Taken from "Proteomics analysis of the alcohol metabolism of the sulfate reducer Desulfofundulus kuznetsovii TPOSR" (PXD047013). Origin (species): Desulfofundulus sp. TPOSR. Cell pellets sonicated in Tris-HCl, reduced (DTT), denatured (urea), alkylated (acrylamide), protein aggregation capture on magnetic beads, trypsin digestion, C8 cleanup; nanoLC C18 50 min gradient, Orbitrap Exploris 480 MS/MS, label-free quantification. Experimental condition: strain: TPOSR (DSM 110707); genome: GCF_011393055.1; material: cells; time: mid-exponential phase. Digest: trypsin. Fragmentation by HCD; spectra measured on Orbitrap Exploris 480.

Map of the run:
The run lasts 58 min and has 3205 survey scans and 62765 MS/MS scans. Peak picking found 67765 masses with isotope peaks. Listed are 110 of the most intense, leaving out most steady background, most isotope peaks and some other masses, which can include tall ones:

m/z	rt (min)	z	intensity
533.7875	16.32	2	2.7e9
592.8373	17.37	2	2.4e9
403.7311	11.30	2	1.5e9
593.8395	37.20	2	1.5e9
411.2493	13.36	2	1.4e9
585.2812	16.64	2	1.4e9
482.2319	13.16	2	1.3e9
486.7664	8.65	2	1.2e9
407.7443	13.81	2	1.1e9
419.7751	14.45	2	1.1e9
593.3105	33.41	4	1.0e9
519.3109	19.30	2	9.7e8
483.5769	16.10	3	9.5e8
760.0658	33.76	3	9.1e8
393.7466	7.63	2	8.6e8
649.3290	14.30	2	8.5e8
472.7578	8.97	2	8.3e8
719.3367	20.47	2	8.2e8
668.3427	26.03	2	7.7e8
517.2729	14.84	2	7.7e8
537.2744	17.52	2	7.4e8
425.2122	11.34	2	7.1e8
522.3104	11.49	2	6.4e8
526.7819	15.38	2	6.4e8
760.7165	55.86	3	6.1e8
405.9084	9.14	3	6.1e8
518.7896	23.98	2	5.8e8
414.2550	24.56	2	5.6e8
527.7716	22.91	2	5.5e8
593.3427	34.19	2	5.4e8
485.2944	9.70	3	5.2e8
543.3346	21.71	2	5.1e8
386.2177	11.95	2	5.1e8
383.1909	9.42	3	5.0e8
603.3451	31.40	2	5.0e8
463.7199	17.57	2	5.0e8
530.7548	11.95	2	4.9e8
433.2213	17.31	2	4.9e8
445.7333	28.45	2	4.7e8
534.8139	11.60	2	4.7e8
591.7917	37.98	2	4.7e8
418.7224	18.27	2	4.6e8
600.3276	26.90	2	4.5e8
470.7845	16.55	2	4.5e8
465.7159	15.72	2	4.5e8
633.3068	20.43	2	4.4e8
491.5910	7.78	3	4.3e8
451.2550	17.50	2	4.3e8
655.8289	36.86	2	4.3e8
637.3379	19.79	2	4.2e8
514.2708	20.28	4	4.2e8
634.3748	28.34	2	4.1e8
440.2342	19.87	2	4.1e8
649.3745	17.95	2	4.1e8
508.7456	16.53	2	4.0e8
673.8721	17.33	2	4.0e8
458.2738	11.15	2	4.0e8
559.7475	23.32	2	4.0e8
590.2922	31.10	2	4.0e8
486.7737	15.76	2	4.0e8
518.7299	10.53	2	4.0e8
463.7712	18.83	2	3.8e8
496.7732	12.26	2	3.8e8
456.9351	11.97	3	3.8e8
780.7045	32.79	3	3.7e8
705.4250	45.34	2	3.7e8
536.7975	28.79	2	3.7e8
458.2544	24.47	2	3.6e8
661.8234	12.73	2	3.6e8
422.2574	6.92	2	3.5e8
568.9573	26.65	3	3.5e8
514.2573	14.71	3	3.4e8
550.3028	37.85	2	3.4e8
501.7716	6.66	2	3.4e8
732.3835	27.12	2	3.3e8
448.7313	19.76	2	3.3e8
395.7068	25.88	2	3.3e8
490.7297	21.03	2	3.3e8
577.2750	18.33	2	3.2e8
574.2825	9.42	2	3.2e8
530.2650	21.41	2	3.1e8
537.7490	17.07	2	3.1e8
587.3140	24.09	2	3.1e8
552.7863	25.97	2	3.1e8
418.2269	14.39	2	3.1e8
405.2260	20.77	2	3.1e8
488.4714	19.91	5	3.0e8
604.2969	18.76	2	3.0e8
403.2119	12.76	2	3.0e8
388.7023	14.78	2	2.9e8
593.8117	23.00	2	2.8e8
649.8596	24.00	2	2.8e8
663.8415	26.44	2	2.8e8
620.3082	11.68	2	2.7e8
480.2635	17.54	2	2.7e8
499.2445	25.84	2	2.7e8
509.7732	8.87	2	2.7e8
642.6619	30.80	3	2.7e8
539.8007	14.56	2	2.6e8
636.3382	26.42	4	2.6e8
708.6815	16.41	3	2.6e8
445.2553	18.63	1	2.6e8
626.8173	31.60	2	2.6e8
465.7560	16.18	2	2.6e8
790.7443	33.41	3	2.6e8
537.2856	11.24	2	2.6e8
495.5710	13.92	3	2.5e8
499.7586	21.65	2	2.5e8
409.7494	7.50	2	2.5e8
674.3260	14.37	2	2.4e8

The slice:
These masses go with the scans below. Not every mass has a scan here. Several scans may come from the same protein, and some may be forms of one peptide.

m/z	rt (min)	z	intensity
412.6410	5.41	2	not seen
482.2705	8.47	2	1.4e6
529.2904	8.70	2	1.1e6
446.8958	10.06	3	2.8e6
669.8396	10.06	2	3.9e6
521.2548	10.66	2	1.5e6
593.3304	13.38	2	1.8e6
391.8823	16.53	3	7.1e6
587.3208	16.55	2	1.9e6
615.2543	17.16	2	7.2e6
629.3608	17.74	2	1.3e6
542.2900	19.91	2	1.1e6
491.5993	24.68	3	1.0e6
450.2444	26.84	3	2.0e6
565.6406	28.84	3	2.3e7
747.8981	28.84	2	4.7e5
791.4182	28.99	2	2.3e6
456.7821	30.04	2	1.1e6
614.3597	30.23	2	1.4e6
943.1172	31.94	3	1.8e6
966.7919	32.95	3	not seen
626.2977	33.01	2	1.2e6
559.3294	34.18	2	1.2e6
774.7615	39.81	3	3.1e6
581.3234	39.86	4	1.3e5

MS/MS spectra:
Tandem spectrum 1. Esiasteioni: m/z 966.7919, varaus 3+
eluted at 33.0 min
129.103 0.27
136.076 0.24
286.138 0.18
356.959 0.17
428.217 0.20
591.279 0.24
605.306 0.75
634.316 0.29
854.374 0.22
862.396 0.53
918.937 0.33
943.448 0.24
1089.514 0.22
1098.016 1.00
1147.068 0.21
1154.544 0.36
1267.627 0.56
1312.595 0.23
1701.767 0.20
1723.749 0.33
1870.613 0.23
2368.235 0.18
Interpretation: AAVDAYIGATELPEDDPLNSNHPGEFR 90%
Protein: Uncharacterized conserved protein, DUF39 family (SAMN02745219_02792, A0A1M6K6F4, Desulfofundulus thermosubterraneus)
Labelled peaks:
imm. Y	136.08
b5	428.22
b6	591.28
y5	605.31
y11++	634.32
y15++	862.40
y16++	918.94
y8	943.45
y20-NH3++	1089.51
y20++	1098.02
y21++	1154.54
y11	1267.63
y15	1723.75

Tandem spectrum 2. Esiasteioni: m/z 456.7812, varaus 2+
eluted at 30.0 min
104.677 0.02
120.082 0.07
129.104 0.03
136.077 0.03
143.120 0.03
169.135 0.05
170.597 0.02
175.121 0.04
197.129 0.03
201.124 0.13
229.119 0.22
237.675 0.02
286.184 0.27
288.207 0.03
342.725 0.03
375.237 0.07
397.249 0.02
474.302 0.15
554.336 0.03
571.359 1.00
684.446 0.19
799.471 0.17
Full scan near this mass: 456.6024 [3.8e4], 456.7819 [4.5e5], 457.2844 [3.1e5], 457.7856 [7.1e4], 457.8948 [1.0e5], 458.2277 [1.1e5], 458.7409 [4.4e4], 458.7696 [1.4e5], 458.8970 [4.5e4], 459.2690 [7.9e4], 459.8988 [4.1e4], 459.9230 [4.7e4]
Interpretation: LDLPVSLR 99%
Protein: CRISPR-associated helicase, Cas3 family (SAMN02745219_01438, A0A1M6FEN1, Desulfofundulus thermosubterraneus)
Labelled peaks:
int. PV-CO	169.14
y1	175.12
int. PV	197.13
a2	201.12
b2	229.12
y5++	286.18
y2	288.21
y6++	342.73
y3	375.24
int. LPVS	397.25
y4	474.30
y5-NH3	554.34
y5	571.36
y6	684.45
y7	799.47

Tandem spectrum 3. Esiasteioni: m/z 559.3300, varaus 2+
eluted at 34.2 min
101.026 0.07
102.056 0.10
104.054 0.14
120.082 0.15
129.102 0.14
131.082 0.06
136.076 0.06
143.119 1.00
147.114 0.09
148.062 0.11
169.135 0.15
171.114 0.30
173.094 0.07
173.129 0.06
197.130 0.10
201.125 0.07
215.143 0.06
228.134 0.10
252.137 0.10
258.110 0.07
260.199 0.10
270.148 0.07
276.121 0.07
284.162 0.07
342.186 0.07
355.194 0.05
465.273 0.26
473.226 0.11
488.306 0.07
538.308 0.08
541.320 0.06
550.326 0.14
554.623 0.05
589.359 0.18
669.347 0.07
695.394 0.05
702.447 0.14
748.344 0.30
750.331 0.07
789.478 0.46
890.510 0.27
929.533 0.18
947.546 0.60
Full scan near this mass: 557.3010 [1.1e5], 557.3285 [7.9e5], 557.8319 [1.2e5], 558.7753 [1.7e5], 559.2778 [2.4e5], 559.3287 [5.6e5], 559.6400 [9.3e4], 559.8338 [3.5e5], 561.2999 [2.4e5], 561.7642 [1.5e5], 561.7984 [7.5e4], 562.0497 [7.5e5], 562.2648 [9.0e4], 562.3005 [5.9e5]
Interpretation: GLGTSITDILK 99%
Protein: Ribonuclease G (SAMN02745219_01481, A0A1M6FIM5, Desulfofundulus thermosubterraneus)
Labelled peaks:
y1-H2O	129.10
a2	143.12
y1	147.11
b2	171.11
int. SI-CO	173.13
int. IT-H2O	197.13
int. SI	201.13
int. IT	215.14
b3	228.13
y2	260.20
y9-H2O++	465.27
y4	488.31
parent-H2O++	550.33
y5	589.36
y6	702.45
y7	789.48
y8	890.51
y9-H2O	929.53
y9	947.55

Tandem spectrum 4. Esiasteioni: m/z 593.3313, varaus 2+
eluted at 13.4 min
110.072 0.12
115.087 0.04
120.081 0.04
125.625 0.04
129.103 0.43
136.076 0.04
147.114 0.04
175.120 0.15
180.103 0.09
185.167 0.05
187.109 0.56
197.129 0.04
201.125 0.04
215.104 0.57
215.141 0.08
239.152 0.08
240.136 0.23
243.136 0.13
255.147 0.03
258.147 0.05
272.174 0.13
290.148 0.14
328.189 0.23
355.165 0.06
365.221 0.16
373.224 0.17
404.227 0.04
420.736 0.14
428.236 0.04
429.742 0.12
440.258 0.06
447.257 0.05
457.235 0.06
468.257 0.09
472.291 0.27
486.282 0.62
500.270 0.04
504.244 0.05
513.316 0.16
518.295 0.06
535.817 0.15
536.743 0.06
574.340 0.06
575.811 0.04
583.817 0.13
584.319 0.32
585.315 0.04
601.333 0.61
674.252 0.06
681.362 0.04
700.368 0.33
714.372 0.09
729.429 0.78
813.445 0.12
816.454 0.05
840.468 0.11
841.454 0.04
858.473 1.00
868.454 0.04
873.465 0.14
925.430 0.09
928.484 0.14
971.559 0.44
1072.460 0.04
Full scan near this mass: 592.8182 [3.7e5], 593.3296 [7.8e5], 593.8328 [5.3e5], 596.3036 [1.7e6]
Interpretation: DVIEKEVTPR 99%
Protein: Transcription termination/antitermination protein NusA (nusA, A0A1M6B4K7, Desulfofundulus thermosubterraneus)
Labelled peaks:
y1	175.12
a2	187.11
int. VT	201.13
b2	215.10
int. IE-CO	215.14
int. EK-H2O	240.14
int. IE	243.14
y2-NH3	255.15
int. EK	258.15
y2	272.17
b3	328.19
y6++	365.22
y3	373.22
y7-H2O++	420.74
y7++	429.74
b4	457.24
y4	472.29
y8++	486.28
y9++	535.82
parent-H2O++	584.32
y5	601.33
b6	714.37
y6	729.43
b7	813.45
y7-H2O	840.47
y7-NH3	841.45
y7	858.47
y8	971.56

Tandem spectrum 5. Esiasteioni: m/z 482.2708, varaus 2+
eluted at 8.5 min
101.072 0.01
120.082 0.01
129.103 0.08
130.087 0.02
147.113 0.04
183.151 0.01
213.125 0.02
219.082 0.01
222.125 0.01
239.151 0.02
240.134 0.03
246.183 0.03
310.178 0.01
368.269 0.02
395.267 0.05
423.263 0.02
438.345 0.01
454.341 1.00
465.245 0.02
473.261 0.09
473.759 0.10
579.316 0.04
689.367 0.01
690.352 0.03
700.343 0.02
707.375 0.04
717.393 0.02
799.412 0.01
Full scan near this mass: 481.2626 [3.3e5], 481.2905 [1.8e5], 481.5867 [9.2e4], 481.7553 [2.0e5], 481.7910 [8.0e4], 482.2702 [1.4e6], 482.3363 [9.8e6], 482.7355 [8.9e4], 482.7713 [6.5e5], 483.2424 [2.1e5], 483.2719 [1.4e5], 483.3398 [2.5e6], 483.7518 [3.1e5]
Interpretation: QKQGFEVK 99%
Protein: Acetoin utilization protein AcuB (SAMN02745219_02864, A0A1M6KF41, Desulfofundulus thermosubterraneus)
Labelled peaks:
a1	101.07
imm. F	120.08
y1-H2O	129.10
y1-NH3	130.09
y1	147.11
b2-H2O	239.15
b2-NH3	240.13
y2	246.18
parent-H2O++	473.26
parent-NH3++	473.76
y5	579.32
y6-H2O	689.37
y6-NH3	690.35
b6-H2O	700.34
y6	707.38
b7-H2O	799.41

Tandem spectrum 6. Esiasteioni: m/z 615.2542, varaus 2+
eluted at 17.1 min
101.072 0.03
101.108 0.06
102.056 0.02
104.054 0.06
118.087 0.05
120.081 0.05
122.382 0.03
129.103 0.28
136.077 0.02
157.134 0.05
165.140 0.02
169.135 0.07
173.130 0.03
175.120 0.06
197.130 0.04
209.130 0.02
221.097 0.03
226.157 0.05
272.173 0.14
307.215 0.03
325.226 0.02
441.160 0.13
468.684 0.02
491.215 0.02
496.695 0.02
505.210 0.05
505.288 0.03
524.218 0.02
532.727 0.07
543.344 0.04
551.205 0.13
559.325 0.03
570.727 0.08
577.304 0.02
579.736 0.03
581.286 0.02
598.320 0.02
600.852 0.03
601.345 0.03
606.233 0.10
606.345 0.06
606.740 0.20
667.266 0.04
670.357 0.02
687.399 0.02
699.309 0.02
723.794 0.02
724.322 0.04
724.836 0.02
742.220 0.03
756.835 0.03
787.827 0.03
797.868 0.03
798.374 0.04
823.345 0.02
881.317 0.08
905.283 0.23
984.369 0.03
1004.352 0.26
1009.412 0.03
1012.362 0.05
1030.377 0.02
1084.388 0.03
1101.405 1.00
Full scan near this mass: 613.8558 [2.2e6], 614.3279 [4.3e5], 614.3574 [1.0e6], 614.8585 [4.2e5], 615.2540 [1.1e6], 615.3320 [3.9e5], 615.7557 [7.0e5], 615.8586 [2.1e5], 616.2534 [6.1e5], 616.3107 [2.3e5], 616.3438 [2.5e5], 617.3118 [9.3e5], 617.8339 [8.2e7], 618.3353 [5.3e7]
Interpretation: unassigned

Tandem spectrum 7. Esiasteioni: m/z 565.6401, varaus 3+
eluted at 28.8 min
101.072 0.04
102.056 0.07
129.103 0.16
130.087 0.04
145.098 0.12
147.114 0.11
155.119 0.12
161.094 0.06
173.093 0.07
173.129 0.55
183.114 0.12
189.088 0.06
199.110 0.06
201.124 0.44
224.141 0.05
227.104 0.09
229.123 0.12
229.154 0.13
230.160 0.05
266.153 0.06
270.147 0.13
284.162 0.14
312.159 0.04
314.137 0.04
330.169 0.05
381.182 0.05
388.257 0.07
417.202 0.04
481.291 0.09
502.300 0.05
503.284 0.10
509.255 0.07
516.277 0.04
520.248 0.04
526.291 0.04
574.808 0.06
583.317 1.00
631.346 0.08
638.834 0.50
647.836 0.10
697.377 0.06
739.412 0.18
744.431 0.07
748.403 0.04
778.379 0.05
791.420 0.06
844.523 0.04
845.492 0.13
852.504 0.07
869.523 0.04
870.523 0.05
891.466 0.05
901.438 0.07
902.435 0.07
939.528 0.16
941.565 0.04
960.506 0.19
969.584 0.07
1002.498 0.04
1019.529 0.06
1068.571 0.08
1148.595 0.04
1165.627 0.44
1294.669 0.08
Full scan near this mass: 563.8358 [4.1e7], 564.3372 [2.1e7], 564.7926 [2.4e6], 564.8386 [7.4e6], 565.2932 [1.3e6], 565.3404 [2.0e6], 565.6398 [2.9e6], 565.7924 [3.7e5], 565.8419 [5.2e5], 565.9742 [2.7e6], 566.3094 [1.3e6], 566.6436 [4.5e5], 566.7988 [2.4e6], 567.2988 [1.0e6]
Interpretation: LSTVEPESLVHDLQK 99%
Protein: Acetoin utilization protein AcuB (SAMN02745219_02864, A0A1M6KF41, Desulfofundulus thermosubterraneus)
Labelled peaks:
imm. Q	101.07
imm. E	102.06
y1-H2O	129.10
y1-NH3	130.09
y1	147.11
int. ST-CO	161.09
a2	173.13
b2-H2O	183.11
int. ST	189.09
int. EP-CO	199.11
b2	201.12
int. EP	227.10
b3-H2O	284.16
y5-NH3++	312.16
int. PES	314.14
int. TVE	330.17
y3	388.26
int. STVE	417.20
y4	503.28
int. PESLV	526.29
y10-NH3++	574.81
y10++	583.32
y11-H2O++	638.83
y11++	647.84
y12++	697.38
y6	739.41
y14++	791.42
y7	852.50
y8	939.53
y9	1068.57
y10-NH3	1148.60
y10	1165.63
y11	1294.67

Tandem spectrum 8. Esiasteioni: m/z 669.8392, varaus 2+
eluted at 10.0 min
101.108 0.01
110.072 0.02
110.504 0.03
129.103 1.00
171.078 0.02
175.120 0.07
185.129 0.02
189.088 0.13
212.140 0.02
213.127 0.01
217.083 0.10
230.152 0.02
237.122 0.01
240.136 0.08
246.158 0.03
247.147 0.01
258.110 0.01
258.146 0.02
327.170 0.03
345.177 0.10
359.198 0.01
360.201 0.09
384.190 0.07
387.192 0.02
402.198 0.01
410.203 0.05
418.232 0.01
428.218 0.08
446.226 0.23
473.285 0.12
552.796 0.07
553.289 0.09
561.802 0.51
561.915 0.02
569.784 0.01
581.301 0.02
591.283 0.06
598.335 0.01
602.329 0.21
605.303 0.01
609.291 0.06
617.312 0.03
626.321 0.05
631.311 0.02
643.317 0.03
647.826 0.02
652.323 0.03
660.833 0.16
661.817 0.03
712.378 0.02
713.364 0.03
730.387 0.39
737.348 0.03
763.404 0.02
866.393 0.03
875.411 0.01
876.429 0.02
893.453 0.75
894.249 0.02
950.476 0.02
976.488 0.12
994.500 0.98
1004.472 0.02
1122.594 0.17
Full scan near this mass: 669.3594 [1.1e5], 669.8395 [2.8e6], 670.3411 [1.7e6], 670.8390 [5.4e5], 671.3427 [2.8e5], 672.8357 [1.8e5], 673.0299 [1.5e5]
Interpretation: SEKTYQEINAR 99%
Protein: Uncharacterized conserved protein, DUF39 family (SAMN02745219_02792, A0A1M6K6F4, Desulfofundulus thermosubterraneus)
Labelled peaks:
imm. K	101.11
y1	175.12
a2	189.09
int. KT-H2O	212.14
b2	217.08
int. KT	230.15
int. EK-H2O	240.14
y2	246.16
int. QE	258.11
int. EK	258.15
b3-H2O	327.17
b3	345.18
y3	360.20
a4	418.23
b4-H2O	428.22
b4	446.23
y4	473.29
y9-H2O++	552.80
y9-NH3++	553.29
y9++	561.80
b5-H2O	591.28
y5	602.33
b5	609.29
y10-H2O++	617.31
y10++	626.32
parent-H2O++	660.83
y6-H2O	712.38
y6-NH3	713.36
y6	730.39
b6	737.35
b7	866.39
y7-NH3	876.43
y7	893.45
y8-H2O	976.49
y8	994.50
y9	1122.59

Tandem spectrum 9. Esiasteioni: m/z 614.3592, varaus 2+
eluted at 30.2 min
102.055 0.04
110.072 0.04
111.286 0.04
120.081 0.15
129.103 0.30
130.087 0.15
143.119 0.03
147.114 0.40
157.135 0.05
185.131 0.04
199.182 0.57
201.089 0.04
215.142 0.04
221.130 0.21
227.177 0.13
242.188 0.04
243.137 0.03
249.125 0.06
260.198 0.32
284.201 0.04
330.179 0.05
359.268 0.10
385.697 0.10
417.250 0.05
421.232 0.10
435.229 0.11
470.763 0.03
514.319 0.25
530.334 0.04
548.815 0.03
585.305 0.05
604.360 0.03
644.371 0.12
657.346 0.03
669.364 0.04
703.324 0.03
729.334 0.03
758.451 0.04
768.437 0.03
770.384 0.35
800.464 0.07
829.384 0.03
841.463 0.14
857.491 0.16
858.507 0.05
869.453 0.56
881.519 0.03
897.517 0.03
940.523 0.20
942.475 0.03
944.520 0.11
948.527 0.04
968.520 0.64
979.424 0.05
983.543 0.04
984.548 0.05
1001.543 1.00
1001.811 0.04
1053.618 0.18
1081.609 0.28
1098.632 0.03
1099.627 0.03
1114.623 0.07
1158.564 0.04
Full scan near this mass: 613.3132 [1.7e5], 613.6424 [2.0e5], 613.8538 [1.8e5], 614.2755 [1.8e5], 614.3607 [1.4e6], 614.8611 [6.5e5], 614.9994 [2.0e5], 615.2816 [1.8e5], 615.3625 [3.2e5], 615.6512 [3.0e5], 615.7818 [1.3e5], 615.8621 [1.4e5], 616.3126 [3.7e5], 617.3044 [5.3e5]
Interpretation: LIGSGGVNLREL 99%
Protein: Ribonuclease G (SAMN02745219_01481, A0A1M6FIM5, Desulfofundulus thermosubterraneus)
Labelled peaks:
imm. E	102.06
a2	199.18
b2	227.18
y2-H2O	243.14
b3	284.20
y3	417.25
y4	530.33
b11++	548.82
y5	644.37
y7	800.46
y8	857.49
y9	944.52
y10-H2O	983.54
y10-H2O isotope	984.55
y10	1001.54
y11	1114.62

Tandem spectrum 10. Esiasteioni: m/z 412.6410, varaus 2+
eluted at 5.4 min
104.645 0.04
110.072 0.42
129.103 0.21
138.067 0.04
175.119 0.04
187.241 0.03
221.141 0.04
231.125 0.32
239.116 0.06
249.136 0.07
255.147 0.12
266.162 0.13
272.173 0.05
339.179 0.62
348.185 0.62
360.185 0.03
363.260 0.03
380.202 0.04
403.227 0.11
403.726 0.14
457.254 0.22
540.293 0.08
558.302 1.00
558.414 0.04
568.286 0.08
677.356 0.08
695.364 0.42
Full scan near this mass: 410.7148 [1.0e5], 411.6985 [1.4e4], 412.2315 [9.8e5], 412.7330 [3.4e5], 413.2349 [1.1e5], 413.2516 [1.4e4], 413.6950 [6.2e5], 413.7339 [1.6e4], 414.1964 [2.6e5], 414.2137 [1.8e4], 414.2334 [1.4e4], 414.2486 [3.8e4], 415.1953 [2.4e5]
Interpretation: no reliable match

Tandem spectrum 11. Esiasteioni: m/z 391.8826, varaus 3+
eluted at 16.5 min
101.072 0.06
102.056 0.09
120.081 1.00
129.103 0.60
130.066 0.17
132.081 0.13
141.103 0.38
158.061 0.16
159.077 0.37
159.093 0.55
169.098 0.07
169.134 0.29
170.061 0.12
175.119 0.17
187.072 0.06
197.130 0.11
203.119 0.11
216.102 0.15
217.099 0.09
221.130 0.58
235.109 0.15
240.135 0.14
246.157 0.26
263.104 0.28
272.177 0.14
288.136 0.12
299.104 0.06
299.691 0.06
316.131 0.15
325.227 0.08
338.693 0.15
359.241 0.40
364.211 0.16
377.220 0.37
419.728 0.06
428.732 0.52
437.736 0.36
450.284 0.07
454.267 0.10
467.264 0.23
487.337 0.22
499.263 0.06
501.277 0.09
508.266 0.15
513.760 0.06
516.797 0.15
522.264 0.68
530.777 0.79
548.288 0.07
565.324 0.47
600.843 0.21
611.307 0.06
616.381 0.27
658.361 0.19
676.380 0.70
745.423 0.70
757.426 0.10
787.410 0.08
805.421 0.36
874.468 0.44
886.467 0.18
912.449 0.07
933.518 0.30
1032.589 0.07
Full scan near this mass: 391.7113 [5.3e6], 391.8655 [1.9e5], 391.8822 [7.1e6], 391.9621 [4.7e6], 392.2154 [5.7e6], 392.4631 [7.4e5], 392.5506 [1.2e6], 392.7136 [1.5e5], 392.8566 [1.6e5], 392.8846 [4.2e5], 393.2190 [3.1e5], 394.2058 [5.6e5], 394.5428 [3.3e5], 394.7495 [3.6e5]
Interpretation: IWEEEKIAR 99%
Protein: Transcription termination/antitermination protein NusA (nusA, A0A1M6B4K7, Desulfofundulus thermosubterraneus)
Labelled peaks:
imm. E	102.06
imm. W	159.09
y1	175.12
y2	246.16
a2	272.18
y5-H2O++	299.69
y3	359.24
y6-H2O++	364.21
y7-H2O++	428.73
y7++	437.74
y4	487.34
y8-NH3++	522.26
y8++	530.78
y5	616.38
y6	745.42
y7	874.47

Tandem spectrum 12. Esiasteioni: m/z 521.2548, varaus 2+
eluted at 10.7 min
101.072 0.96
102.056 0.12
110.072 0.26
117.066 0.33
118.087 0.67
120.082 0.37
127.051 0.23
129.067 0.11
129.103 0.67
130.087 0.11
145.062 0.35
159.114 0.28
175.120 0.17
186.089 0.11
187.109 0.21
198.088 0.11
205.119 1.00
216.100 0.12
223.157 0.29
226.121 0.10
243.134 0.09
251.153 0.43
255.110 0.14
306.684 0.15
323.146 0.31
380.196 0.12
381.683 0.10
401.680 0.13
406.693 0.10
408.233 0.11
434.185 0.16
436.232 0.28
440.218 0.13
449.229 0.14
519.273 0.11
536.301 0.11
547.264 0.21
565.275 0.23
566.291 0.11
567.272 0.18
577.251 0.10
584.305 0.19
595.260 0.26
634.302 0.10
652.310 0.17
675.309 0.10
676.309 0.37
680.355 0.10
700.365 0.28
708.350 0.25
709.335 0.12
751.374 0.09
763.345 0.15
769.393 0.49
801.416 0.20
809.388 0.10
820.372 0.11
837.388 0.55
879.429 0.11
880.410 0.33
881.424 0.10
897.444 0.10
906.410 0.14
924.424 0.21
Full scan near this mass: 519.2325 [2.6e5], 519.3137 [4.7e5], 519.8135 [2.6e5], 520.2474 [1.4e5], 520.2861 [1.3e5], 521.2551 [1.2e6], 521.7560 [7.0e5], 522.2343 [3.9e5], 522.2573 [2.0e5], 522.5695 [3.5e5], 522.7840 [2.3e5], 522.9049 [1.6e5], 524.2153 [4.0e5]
Interpretation: GSQGQHIESV 99%
Protein: Ribonuclease G (SAMN02745219_01481, A0A1M6FIM5, Desulfofundulus thermosubterraneus)
Labelled peaks:
imm. Q	101.07
imm. E	102.06
imm. H	110.07
a2	117.07
y1	118.09
b2-H2O	127.05
b2	145.06
int. QG	186.09
y2-H2O	187.11
int. SQ-H2O	198.09
y2	205.12
int. SQ	216.10
int. HI-CO	223.16
int. IE	243.13
int. HI	251.15
b3-H2O	255.11
int. GQH	323.15
int. HIE	380.20
int. GQHI	436.23
y8-H2O++	440.22
y8++	449.23
y5-H2O	566.29
b6-H2O	577.25
y5	584.31
b6	595.26
a7	680.36
b7	708.35
y7-H2O	751.37
y7	769.39
b8-NH3	820.37
b8	837.39
y8-H2O	879.43
y8-NH3	880.41
y8	897.44
b9-H2O	906.41
b9	924.42

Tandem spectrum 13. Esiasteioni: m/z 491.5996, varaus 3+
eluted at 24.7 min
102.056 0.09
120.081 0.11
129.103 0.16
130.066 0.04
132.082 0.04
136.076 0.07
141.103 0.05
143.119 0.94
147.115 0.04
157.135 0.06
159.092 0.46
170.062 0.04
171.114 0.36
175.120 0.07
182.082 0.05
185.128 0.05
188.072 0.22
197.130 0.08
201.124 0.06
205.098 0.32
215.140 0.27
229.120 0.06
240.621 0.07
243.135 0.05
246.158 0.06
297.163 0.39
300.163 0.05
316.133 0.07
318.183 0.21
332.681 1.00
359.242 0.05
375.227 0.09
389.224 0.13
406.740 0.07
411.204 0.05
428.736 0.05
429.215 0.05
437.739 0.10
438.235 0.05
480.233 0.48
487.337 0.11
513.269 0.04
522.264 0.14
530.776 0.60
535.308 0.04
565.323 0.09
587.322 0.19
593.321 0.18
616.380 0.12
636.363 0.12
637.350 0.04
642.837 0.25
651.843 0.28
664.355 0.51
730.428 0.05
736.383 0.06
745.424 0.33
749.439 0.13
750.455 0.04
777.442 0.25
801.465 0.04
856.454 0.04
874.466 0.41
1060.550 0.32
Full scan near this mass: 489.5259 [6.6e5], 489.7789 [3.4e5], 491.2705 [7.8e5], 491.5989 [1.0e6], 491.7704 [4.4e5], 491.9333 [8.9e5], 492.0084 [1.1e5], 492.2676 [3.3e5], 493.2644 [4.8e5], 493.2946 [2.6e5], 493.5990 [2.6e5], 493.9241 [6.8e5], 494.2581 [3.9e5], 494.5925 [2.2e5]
Compared with scan 11, this peptide measures about 299.15 Da heavier. The peaks in common include that scan's y2, y3, y4, y5, y6, y7, y7++ and y8++.
Interpretation: AVEIWEEEKIAR 99%
Protein: Transcription termination/antitermination protein NusA (nusA, A0A1M6B4K7, Desulfofundulus thermosubterraneus)
Labelled peaks:
imm. E	102.06
a2	143.12
int. IA-CO	157.14
imm. W	159.09
b2	171.11
y1	175.12
int. IA	185.13
int. VE-CO	201.12
int. EI-CO	215.14
int. VE	229.12
int. EI	243.14
y2	246.16
int. WE	316.13
y3	359.24
int. EIW-H2O	411.20
y7-H2O++	428.74
int. EIW	429.22
y7++	437.74
y4	487.34
y8-NH3++	522.26
y8++	530.78
y9++	587.32
y5	616.38
y10-H2O++	642.84
y10++	651.84
y6	745.42
y7-H2O	856.45
y7	874.47
y8	1060.55

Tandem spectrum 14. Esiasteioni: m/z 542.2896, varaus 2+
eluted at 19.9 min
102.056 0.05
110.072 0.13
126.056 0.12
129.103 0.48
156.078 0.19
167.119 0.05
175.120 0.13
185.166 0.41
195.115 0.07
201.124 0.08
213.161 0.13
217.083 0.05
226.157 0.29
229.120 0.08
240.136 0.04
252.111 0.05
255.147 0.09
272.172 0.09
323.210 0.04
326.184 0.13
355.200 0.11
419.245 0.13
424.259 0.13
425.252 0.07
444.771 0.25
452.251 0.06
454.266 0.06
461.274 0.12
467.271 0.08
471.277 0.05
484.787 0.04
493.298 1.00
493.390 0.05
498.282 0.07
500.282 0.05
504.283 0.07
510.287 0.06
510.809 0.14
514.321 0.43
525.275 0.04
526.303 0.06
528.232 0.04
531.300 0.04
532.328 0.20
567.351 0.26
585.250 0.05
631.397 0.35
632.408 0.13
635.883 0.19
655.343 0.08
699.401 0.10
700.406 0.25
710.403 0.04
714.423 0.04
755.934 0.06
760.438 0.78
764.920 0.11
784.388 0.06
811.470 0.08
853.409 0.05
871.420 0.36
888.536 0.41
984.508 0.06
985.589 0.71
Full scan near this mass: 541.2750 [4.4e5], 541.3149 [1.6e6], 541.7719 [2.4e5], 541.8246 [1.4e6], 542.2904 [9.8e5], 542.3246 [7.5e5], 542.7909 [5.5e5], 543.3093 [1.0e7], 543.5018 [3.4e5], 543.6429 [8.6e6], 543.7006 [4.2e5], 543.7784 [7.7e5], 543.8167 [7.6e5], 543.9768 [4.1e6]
Interpretation: VLSEETVGIH 99%
Protein: Ribonuclease G (SAMN02745219_01481, A0A1M6FIM5, Desulfofundulus thermosubterraneus)
Labelled peaks:
imm. E	102.06
imm. H	110.07
y1	156.08
a2	185.17
b2	213.16
y3	326.18
y4	425.25
y5	526.30
y6	655.34
y7	784.39
y8-H2O	853.41
y8	871.42
y9	984.51

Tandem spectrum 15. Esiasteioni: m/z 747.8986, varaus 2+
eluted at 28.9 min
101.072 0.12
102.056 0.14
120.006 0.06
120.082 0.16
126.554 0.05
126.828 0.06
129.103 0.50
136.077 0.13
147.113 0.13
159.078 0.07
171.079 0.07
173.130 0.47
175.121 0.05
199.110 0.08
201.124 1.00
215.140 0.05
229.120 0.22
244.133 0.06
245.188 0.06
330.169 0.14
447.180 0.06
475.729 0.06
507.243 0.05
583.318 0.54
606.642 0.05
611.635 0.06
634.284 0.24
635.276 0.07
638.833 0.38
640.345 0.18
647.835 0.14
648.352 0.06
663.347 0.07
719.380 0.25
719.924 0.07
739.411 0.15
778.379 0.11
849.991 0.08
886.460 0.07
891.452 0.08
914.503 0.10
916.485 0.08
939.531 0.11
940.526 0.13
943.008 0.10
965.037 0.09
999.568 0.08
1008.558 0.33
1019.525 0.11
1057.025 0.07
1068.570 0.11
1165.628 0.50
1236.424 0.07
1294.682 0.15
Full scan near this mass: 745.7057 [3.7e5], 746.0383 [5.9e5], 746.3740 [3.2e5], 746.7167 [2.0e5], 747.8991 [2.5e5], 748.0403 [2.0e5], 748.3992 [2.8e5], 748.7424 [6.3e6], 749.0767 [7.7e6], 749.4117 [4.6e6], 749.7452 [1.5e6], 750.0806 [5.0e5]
Compared with scan 7, this peptide measures about 200.12 Da lighter. The two peak together, so the shorter may have broken off the longer in the ion source. Recurring here: that scan's y1, y6, y8, y9, y10, y10++, y11 and y11++.
Interpretation: TVEPESLVHDLQK 99%
Protein: Acetoin utilization protein AcuB (SAMN02745219_02864, A0A1M6KF41, Desulfofundulus thermosubterraneus)
Labelled peaks:
imm. Q	101.07
imm. E	102.06
y1-H2O	129.10
y1	147.11
a2	173.13
b2	201.12
int. VE	229.12
b3	330.17
y10++	583.32
y11-H2O++	638.83
y5	640.35
y11++	647.84
int. PESLVH	663.35
y6	739.41
y8	939.53
y9	1068.57
y10	1165.63
y11	1294.68

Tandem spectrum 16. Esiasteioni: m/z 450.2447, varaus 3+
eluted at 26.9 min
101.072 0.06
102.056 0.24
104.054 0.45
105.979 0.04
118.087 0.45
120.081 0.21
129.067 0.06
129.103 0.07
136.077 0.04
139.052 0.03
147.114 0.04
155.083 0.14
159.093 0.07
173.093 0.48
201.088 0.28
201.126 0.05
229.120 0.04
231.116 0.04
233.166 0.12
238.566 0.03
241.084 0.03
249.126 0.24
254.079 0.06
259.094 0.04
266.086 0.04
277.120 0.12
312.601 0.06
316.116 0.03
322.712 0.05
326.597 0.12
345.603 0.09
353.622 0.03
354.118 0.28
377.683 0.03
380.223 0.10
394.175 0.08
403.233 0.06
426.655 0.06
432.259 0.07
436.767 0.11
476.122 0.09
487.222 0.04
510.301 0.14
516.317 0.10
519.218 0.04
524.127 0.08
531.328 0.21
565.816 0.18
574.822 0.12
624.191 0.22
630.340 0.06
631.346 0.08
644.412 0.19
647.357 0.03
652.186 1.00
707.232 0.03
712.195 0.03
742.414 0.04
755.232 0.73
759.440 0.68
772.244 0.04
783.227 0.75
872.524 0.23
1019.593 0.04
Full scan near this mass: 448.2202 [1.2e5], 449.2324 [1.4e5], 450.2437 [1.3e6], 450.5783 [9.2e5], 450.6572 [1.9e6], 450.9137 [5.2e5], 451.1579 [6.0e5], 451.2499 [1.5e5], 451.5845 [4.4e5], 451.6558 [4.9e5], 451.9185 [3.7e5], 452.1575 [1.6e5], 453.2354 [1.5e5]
Interpretation: AEEFIDIVREK 99%
Protein: Uncharacterized conserved protein, DUF39 family (SAMN02745219_02792, A0A1M6K6F4, Desulfofundulus thermosubterraneus)
Labelled peaks:
imm. E	102.06
imm. F	120.08
y1-H2O	129.10
y1	147.11
a2	173.09
b2	201.09
y5++	322.71
y6++	380.22
y3	432.26
y7++	436.77
y8++	510.30
y4	531.33
y9-H2O++	565.82
y9++	574.82
y10-H2O++	630.34
y5	644.41
y6-NH3	742.41
y6	759.44
y7	872.52
y8	1019.59

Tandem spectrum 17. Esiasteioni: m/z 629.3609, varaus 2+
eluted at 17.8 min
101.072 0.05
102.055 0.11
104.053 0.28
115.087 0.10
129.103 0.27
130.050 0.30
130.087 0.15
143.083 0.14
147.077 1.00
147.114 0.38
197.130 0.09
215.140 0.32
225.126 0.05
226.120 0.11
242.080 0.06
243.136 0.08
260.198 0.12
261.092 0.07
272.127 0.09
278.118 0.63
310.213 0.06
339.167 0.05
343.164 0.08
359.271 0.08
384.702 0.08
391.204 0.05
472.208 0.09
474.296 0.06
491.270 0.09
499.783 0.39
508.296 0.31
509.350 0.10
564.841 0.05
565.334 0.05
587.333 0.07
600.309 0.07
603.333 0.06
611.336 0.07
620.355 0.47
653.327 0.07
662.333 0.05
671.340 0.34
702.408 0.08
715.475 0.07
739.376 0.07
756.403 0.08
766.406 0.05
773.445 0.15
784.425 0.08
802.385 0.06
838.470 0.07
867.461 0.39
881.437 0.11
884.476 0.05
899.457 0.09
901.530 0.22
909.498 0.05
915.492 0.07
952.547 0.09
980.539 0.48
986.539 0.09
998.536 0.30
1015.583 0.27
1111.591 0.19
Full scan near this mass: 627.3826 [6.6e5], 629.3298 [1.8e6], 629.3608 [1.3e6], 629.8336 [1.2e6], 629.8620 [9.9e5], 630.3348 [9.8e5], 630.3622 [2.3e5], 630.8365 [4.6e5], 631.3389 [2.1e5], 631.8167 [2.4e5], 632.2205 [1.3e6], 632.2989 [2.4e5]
Interpretation: ELNGEKIDVIK 99%
Protein: Transcription termination/antitermination protein NusA (nusA, A0A1M6B4K7, Desulfofundulus thermosubterraneus)
Labelled peaks:
a1	102.06
y1-H2O	129.10
y1-NH3	130.09
y1	147.11
a2	215.14
b2-H2O	225.13
b2	243.14
y2	260.20
b3-H2O	339.17
y3	359.27
y4	474.30
y9-NH3++	499.78
y9++	508.30
y10++	564.84
parent-H2O++	620.36
b6-H2O	653.33
b6	671.34
y6	715.48
b7-H2O	766.41
b7	784.43
b8-H2O	881.44
b8	899.46
y9	1015.58

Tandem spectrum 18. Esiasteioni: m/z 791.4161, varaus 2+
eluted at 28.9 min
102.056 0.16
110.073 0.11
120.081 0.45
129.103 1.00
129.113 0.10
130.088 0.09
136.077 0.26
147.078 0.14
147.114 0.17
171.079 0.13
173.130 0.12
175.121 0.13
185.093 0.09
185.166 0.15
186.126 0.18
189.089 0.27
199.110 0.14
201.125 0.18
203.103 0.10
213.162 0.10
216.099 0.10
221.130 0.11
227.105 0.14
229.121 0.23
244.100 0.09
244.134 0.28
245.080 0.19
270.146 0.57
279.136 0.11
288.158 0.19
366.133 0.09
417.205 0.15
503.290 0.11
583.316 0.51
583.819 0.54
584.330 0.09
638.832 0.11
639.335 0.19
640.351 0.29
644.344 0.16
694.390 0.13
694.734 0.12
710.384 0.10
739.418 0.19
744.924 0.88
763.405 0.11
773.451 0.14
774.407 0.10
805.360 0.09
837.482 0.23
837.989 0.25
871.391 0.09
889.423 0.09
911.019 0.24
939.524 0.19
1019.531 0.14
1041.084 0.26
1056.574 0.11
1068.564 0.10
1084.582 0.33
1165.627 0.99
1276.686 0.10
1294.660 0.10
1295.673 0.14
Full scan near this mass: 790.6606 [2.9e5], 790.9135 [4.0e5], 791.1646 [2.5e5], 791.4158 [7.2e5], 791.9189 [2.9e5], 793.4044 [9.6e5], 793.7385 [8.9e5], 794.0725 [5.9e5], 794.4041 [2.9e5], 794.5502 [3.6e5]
Against scan 15, the neutral mass is about 87.04 Da heavier. Shared peaks include scan 15's y1, y5, y6, y8, y9, y10, y10++ and y11. Moved by the same mass: that scan's b2 to 288.16 (b3 here), b3 to 417.21 (b4 here).
Interpretation: STVEPESLVHDLQK 99%
Protein: Acetoin utilization protein AcuB (SAMN02745219_02864, A0A1M6KF41, Desulfofundulus thermosubterraneus)
Labelled peaks:
imm. E	102.06
imm. H	110.07
y1-H2O	129.10
y1-NH3	130.09
y1	147.11
b2-H2O	171.08
b2	189.09
b3-H2O	270.15
b3	288.16
b4	417.21
y4	503.29
y10++	583.32
y10++ isotope	583.82
y11-H2O++	638.83
y11-NH3++	639.34
y5	640.35
y6	739.42
y8	939.52
y9	1068.56
y10	1165.63
y11-H2O	1276.69
y11	1294.66
y11 isotope	1295.67

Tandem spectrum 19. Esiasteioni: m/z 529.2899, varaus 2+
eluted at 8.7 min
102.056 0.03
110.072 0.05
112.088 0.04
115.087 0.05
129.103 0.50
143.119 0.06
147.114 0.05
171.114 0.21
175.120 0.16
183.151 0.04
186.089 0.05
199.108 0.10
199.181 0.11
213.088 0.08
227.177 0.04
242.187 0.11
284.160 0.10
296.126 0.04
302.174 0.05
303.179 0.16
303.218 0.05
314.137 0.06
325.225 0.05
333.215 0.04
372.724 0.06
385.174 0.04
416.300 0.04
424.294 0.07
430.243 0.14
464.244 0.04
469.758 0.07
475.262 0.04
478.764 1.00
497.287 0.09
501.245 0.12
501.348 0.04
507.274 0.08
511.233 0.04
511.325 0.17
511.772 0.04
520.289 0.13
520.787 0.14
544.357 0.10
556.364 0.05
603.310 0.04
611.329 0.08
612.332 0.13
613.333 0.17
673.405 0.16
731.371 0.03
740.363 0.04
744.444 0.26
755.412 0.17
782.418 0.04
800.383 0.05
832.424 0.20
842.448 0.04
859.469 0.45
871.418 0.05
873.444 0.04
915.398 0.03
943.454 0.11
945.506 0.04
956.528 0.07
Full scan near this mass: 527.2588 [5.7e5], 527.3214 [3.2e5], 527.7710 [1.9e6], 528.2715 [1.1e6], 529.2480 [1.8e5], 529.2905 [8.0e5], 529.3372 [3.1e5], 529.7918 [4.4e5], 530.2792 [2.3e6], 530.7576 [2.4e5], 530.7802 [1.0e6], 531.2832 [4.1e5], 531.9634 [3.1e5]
Interpretation: TPDAEQLKR 99%
Protein: Protein prkA (GFC01_03155, A0A6N7IMR5, Desulfofundulus thermobenzoicus)
Labelled peaks:
imm. E	102.06
imm. R-NH3	112.09
a2	171.11
y1	175.12
b2	199.11
int. PD	213.09
int. LK	242.19
b3-H2O	296.13
y2	303.22
b3	314.14
y6++	372.72
b4	385.17
y3	416.30
y7++	430.24
y8-H2O++	469.76
y8++	478.76
parent-H2O++	520.29
parent-H2O++ isotope	520.79
y4	544.36
y5	673.41
y6	744.44
y7-NH3	842.45
y7	859.47
y8	956.53

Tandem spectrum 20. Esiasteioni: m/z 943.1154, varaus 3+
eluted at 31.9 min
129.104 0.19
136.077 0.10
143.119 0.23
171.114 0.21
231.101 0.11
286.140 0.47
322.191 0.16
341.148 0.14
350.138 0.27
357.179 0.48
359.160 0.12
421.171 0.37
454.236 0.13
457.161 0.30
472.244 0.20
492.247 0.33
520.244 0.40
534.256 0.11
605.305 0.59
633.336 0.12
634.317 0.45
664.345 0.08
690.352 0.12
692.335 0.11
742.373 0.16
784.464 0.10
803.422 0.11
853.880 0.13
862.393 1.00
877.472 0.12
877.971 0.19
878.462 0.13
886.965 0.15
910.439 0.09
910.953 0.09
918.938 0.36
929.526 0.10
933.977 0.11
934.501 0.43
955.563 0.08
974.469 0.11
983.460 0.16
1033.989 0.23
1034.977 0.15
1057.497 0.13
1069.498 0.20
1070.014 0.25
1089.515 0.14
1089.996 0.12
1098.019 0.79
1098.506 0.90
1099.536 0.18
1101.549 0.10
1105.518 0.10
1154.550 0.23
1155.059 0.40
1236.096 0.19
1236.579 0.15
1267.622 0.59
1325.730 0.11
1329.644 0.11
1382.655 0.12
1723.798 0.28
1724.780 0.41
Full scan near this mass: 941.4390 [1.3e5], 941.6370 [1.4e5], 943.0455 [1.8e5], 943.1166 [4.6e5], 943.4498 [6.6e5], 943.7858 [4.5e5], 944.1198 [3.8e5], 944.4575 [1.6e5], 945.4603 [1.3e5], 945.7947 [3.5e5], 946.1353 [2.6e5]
Relative to scan 1, the neutral mass is about 71.03 Da lighter. The peaks in common include scan 1's y5, y11, y11++, y15++, y16++, y20++ and y21++. Shifted by that mass: that scan's b5 to 357.18 (b4 here), b6 to 520.24 (b5 here).
Interpretation: AVDAYIGATELPEDDPLNSNHPGEFR 99%
Protein: Uncharacterized conserved protein, DUF39 family (SAMN02745219_02792, A0A1M6K6F4, Desulfofundulus thermosubterraneus)
Labelled peaks:
imm. Y	136.08
a2	143.12
b2	171.11
int. TE	231.10
b3	286.14
y2	322.19
int. DAY	350.14
b4	357.18
int. GATE	359.16
int. PEDD	457.16
a5	492.25
b5	520.24
y5	605.31
b6	633.34
y11++	634.32
b7	690.35
y6	742.37
y15-NH3++	853.88
y15++	862.39
y16-NH3++	910.44
y16++	918.94
y17-H2O++	974.47
y17++	983.46
y18++	1033.99
y9	1057.50
y19++	1069.50
y20-NH3++	1089.52
y20++	1098.02
y21++	1154.55
y21++ isotope	1155.06
y22++	1236.10
y11	1267.62
y12	1382.66
y15	1723.80

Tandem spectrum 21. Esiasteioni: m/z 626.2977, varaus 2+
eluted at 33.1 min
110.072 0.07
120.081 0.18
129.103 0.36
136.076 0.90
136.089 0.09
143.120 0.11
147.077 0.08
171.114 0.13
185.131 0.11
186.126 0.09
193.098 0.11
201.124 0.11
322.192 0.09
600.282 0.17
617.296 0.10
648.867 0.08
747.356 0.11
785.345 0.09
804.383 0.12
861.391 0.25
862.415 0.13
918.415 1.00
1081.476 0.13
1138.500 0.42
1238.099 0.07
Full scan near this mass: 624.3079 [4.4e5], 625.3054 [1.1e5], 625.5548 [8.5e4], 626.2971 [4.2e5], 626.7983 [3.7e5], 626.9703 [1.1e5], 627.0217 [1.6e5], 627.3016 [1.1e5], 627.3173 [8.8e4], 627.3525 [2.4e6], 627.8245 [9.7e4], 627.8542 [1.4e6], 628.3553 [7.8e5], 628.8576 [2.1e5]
Interpretation: LGYGGGFYDRF 99%
Protein: 5-formyltetrahydrofolate cyclo-ligase (SAMN02745219_03256, A0A1M6LVY5, Desulfofundulus thermosubterraneus)
Labelled peaks:
imm. F	120.08
imm. Y	136.08
a2	143.12
b2	171.11
y2	322.19
y4	600.28
parent-H2O++	617.30
y5	747.36
y6	804.38
y7	861.39
y8	918.42
y9	1081.48
y10	1138.50

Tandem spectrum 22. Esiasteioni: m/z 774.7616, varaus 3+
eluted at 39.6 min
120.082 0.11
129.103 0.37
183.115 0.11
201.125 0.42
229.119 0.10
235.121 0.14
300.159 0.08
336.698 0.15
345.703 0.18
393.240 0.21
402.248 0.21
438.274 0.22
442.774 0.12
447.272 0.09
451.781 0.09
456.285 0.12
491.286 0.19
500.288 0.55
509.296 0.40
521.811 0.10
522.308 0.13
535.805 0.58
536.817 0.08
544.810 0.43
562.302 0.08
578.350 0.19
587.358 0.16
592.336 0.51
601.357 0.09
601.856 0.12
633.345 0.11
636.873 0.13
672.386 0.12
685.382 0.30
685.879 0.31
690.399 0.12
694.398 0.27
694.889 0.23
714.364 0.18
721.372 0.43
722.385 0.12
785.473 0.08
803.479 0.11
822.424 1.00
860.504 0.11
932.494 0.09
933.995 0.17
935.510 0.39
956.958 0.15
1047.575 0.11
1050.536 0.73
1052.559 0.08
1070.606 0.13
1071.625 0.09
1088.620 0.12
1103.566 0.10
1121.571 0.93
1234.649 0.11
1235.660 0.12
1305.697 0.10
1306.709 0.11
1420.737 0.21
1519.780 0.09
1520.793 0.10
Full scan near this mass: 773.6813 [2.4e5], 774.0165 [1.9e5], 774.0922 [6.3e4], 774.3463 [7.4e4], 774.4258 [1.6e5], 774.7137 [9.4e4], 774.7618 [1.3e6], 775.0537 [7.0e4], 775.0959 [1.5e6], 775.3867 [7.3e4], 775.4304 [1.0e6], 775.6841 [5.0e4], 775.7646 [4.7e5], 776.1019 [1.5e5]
Interpretation: EVKVPHLVDAIADLTETGSSLK 99%
Protein: ATP phosphoribosyltransferase (hisG, A0A6N7ITV0, Desulfofundulus thermobenzoicus)
Labelled peaks:
y1-H2O	129.10
a2	201.13
b2	229.12
int. PH	235.12
int. DAI	300.16
b6-H2O++	336.70
b6++	345.70
b7-H2O++	393.24
b7++	402.25
b4-H2O	438.27
b8-H2O++	442.77
int. VPHL	447.27
b8++	451.78
b4	456.29
y5	491.29
b9-H2O++	500.29
b9++	509.30
b10-H2O++	535.81
b10++	544.81
int. PHLVD	562.30
y6	592.34
b11++	601.36
b11++ isotope	601.86
b12++	636.87
b6-H2O	672.39
b13-H2O++	685.38
b13-NH3++	685.88
b6	690.40
b13++	694.40
y7	721.37
b7-H2O	785.47
b7	803.48
y8	822.42
y18++	934.00
y9	935.51
y20++	1047.58
y10	1050.54
b10-H2O	1070.61
b10	1088.62
y11-H2O	1103.57
y11	1121.57
y12	1234.65
y12 isotope	1235.66
y13	1305.70
y13 isotope	1306.71
y14	1420.74
y15	1519.78
y15 isotope	1520.79

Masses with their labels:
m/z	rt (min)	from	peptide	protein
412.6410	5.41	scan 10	unknown	-
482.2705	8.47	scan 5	QKQGFEVK	Acetoin utilization protein AcuB (A0A1M6KF41)
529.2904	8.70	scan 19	TPDAEQLKR	Protein prkA (A0A6N7IMR5)
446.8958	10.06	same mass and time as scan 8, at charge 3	SEKTYQEINAR	Uncharacterized conserved protein, DUF39 family (A0A1M6K6F4)
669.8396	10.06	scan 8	SEKTYQEINAR	Uncharacterized conserved protein, DUF39 family (A0A1M6K6F4)
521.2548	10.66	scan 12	GSQGQHIESV	Ribonuclease G (A0A1M6FIM5)
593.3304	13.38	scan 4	DVIEKEVTPR	nusA
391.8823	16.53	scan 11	IWEEEKIAR	nusA
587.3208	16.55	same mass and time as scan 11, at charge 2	IWEEEKIAR	nusA
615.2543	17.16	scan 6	unknown	-
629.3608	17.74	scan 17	ELNGEKIDVIK	nusA
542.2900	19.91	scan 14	VLSEETVGIH	Ribonuclease G (A0A1M6FIM5)
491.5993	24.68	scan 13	AVEIWEEEKIAR	nusA
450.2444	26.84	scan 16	AEEFIDIVREK	Uncharacterized conserved protein, DUF39 family (A0A1M6K6F4)
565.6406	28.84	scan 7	LSTVEPESLVHDLQK	Acetoin utilization protein AcuB (A0A1M6KF41)
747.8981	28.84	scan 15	TVEPESLVHDLQK	Acetoin utilization protein AcuB (A0A1M6KF41)
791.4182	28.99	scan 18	STVEPESLVHDLQK	Acetoin utilization protein AcuB (A0A1M6KF41)
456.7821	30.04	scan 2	LDLPVSLR	CRISPR-associated helicase, Cas3 family (A0A1M6FEN1)
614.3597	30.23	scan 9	LIGSGGVNLREL	Ribonuclease G (A0A1M6FIM5)
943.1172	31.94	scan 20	AVDAYIGATELPEDDPLNSNHPGEFR	Uncharacterized conserved protein, DUF39 family (A0A1M6K6F4)
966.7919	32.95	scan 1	AAVDAYIGATELPEDDPLNSNHPGEFR	Uncharacterized conserved protein, DUF39 family (A0A1M6K6F4)
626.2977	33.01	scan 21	LGYGGGFYDRF	5-formyltetrahydrofolate cyclo-ligase (A0A1M6LVY5)
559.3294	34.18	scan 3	GLGTSITDILK	Ribonuclease G (A0A1M6FIM5)
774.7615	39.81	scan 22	EVKVPHLVDAIADLTETGSSLK	hisG
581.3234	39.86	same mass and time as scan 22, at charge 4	EVKVPHLVDAIADLTETGSSLK	hisG

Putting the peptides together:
- Scans 1, 8, 16 and 20: 4 peptides of Uncharacterized conserved protein, DUF39 family (SAMN02745219_02792, A0A1M6K6F4, Desulfofundulus thermosubterraneus). These scans cover residues 2-12, 23-33 and 86-112 of its 397 residues.
- Scans 3, 9, 12 and 14: 4 peptides of Ribonuclease G (SAMN02745219_01481, A0A1M6FIM5, Desulfofundulus thermosubterraneus). These scans cover residues 86-96, 411-420, 449-460 and 472-481 of its 560 residues.
- Scans 4, 11, 13 and 17: 4 peptides of Transcription termination/antitermination protein NusA (nusA, A0A1M6B4K7, Desulfofundulus thermosubterraneus). These scans cover residues 91-100, 264-274 and 294-305 of its 361 residues.
- Scans 5, 7, 15 and 18: 4 peptides of Acetoin utilization protein AcuB (SAMN02745219_02864, A0A1M6KF41, Desulfofundulus thermosubterraneus). These scans cover residues 187-207 of its 210 residues.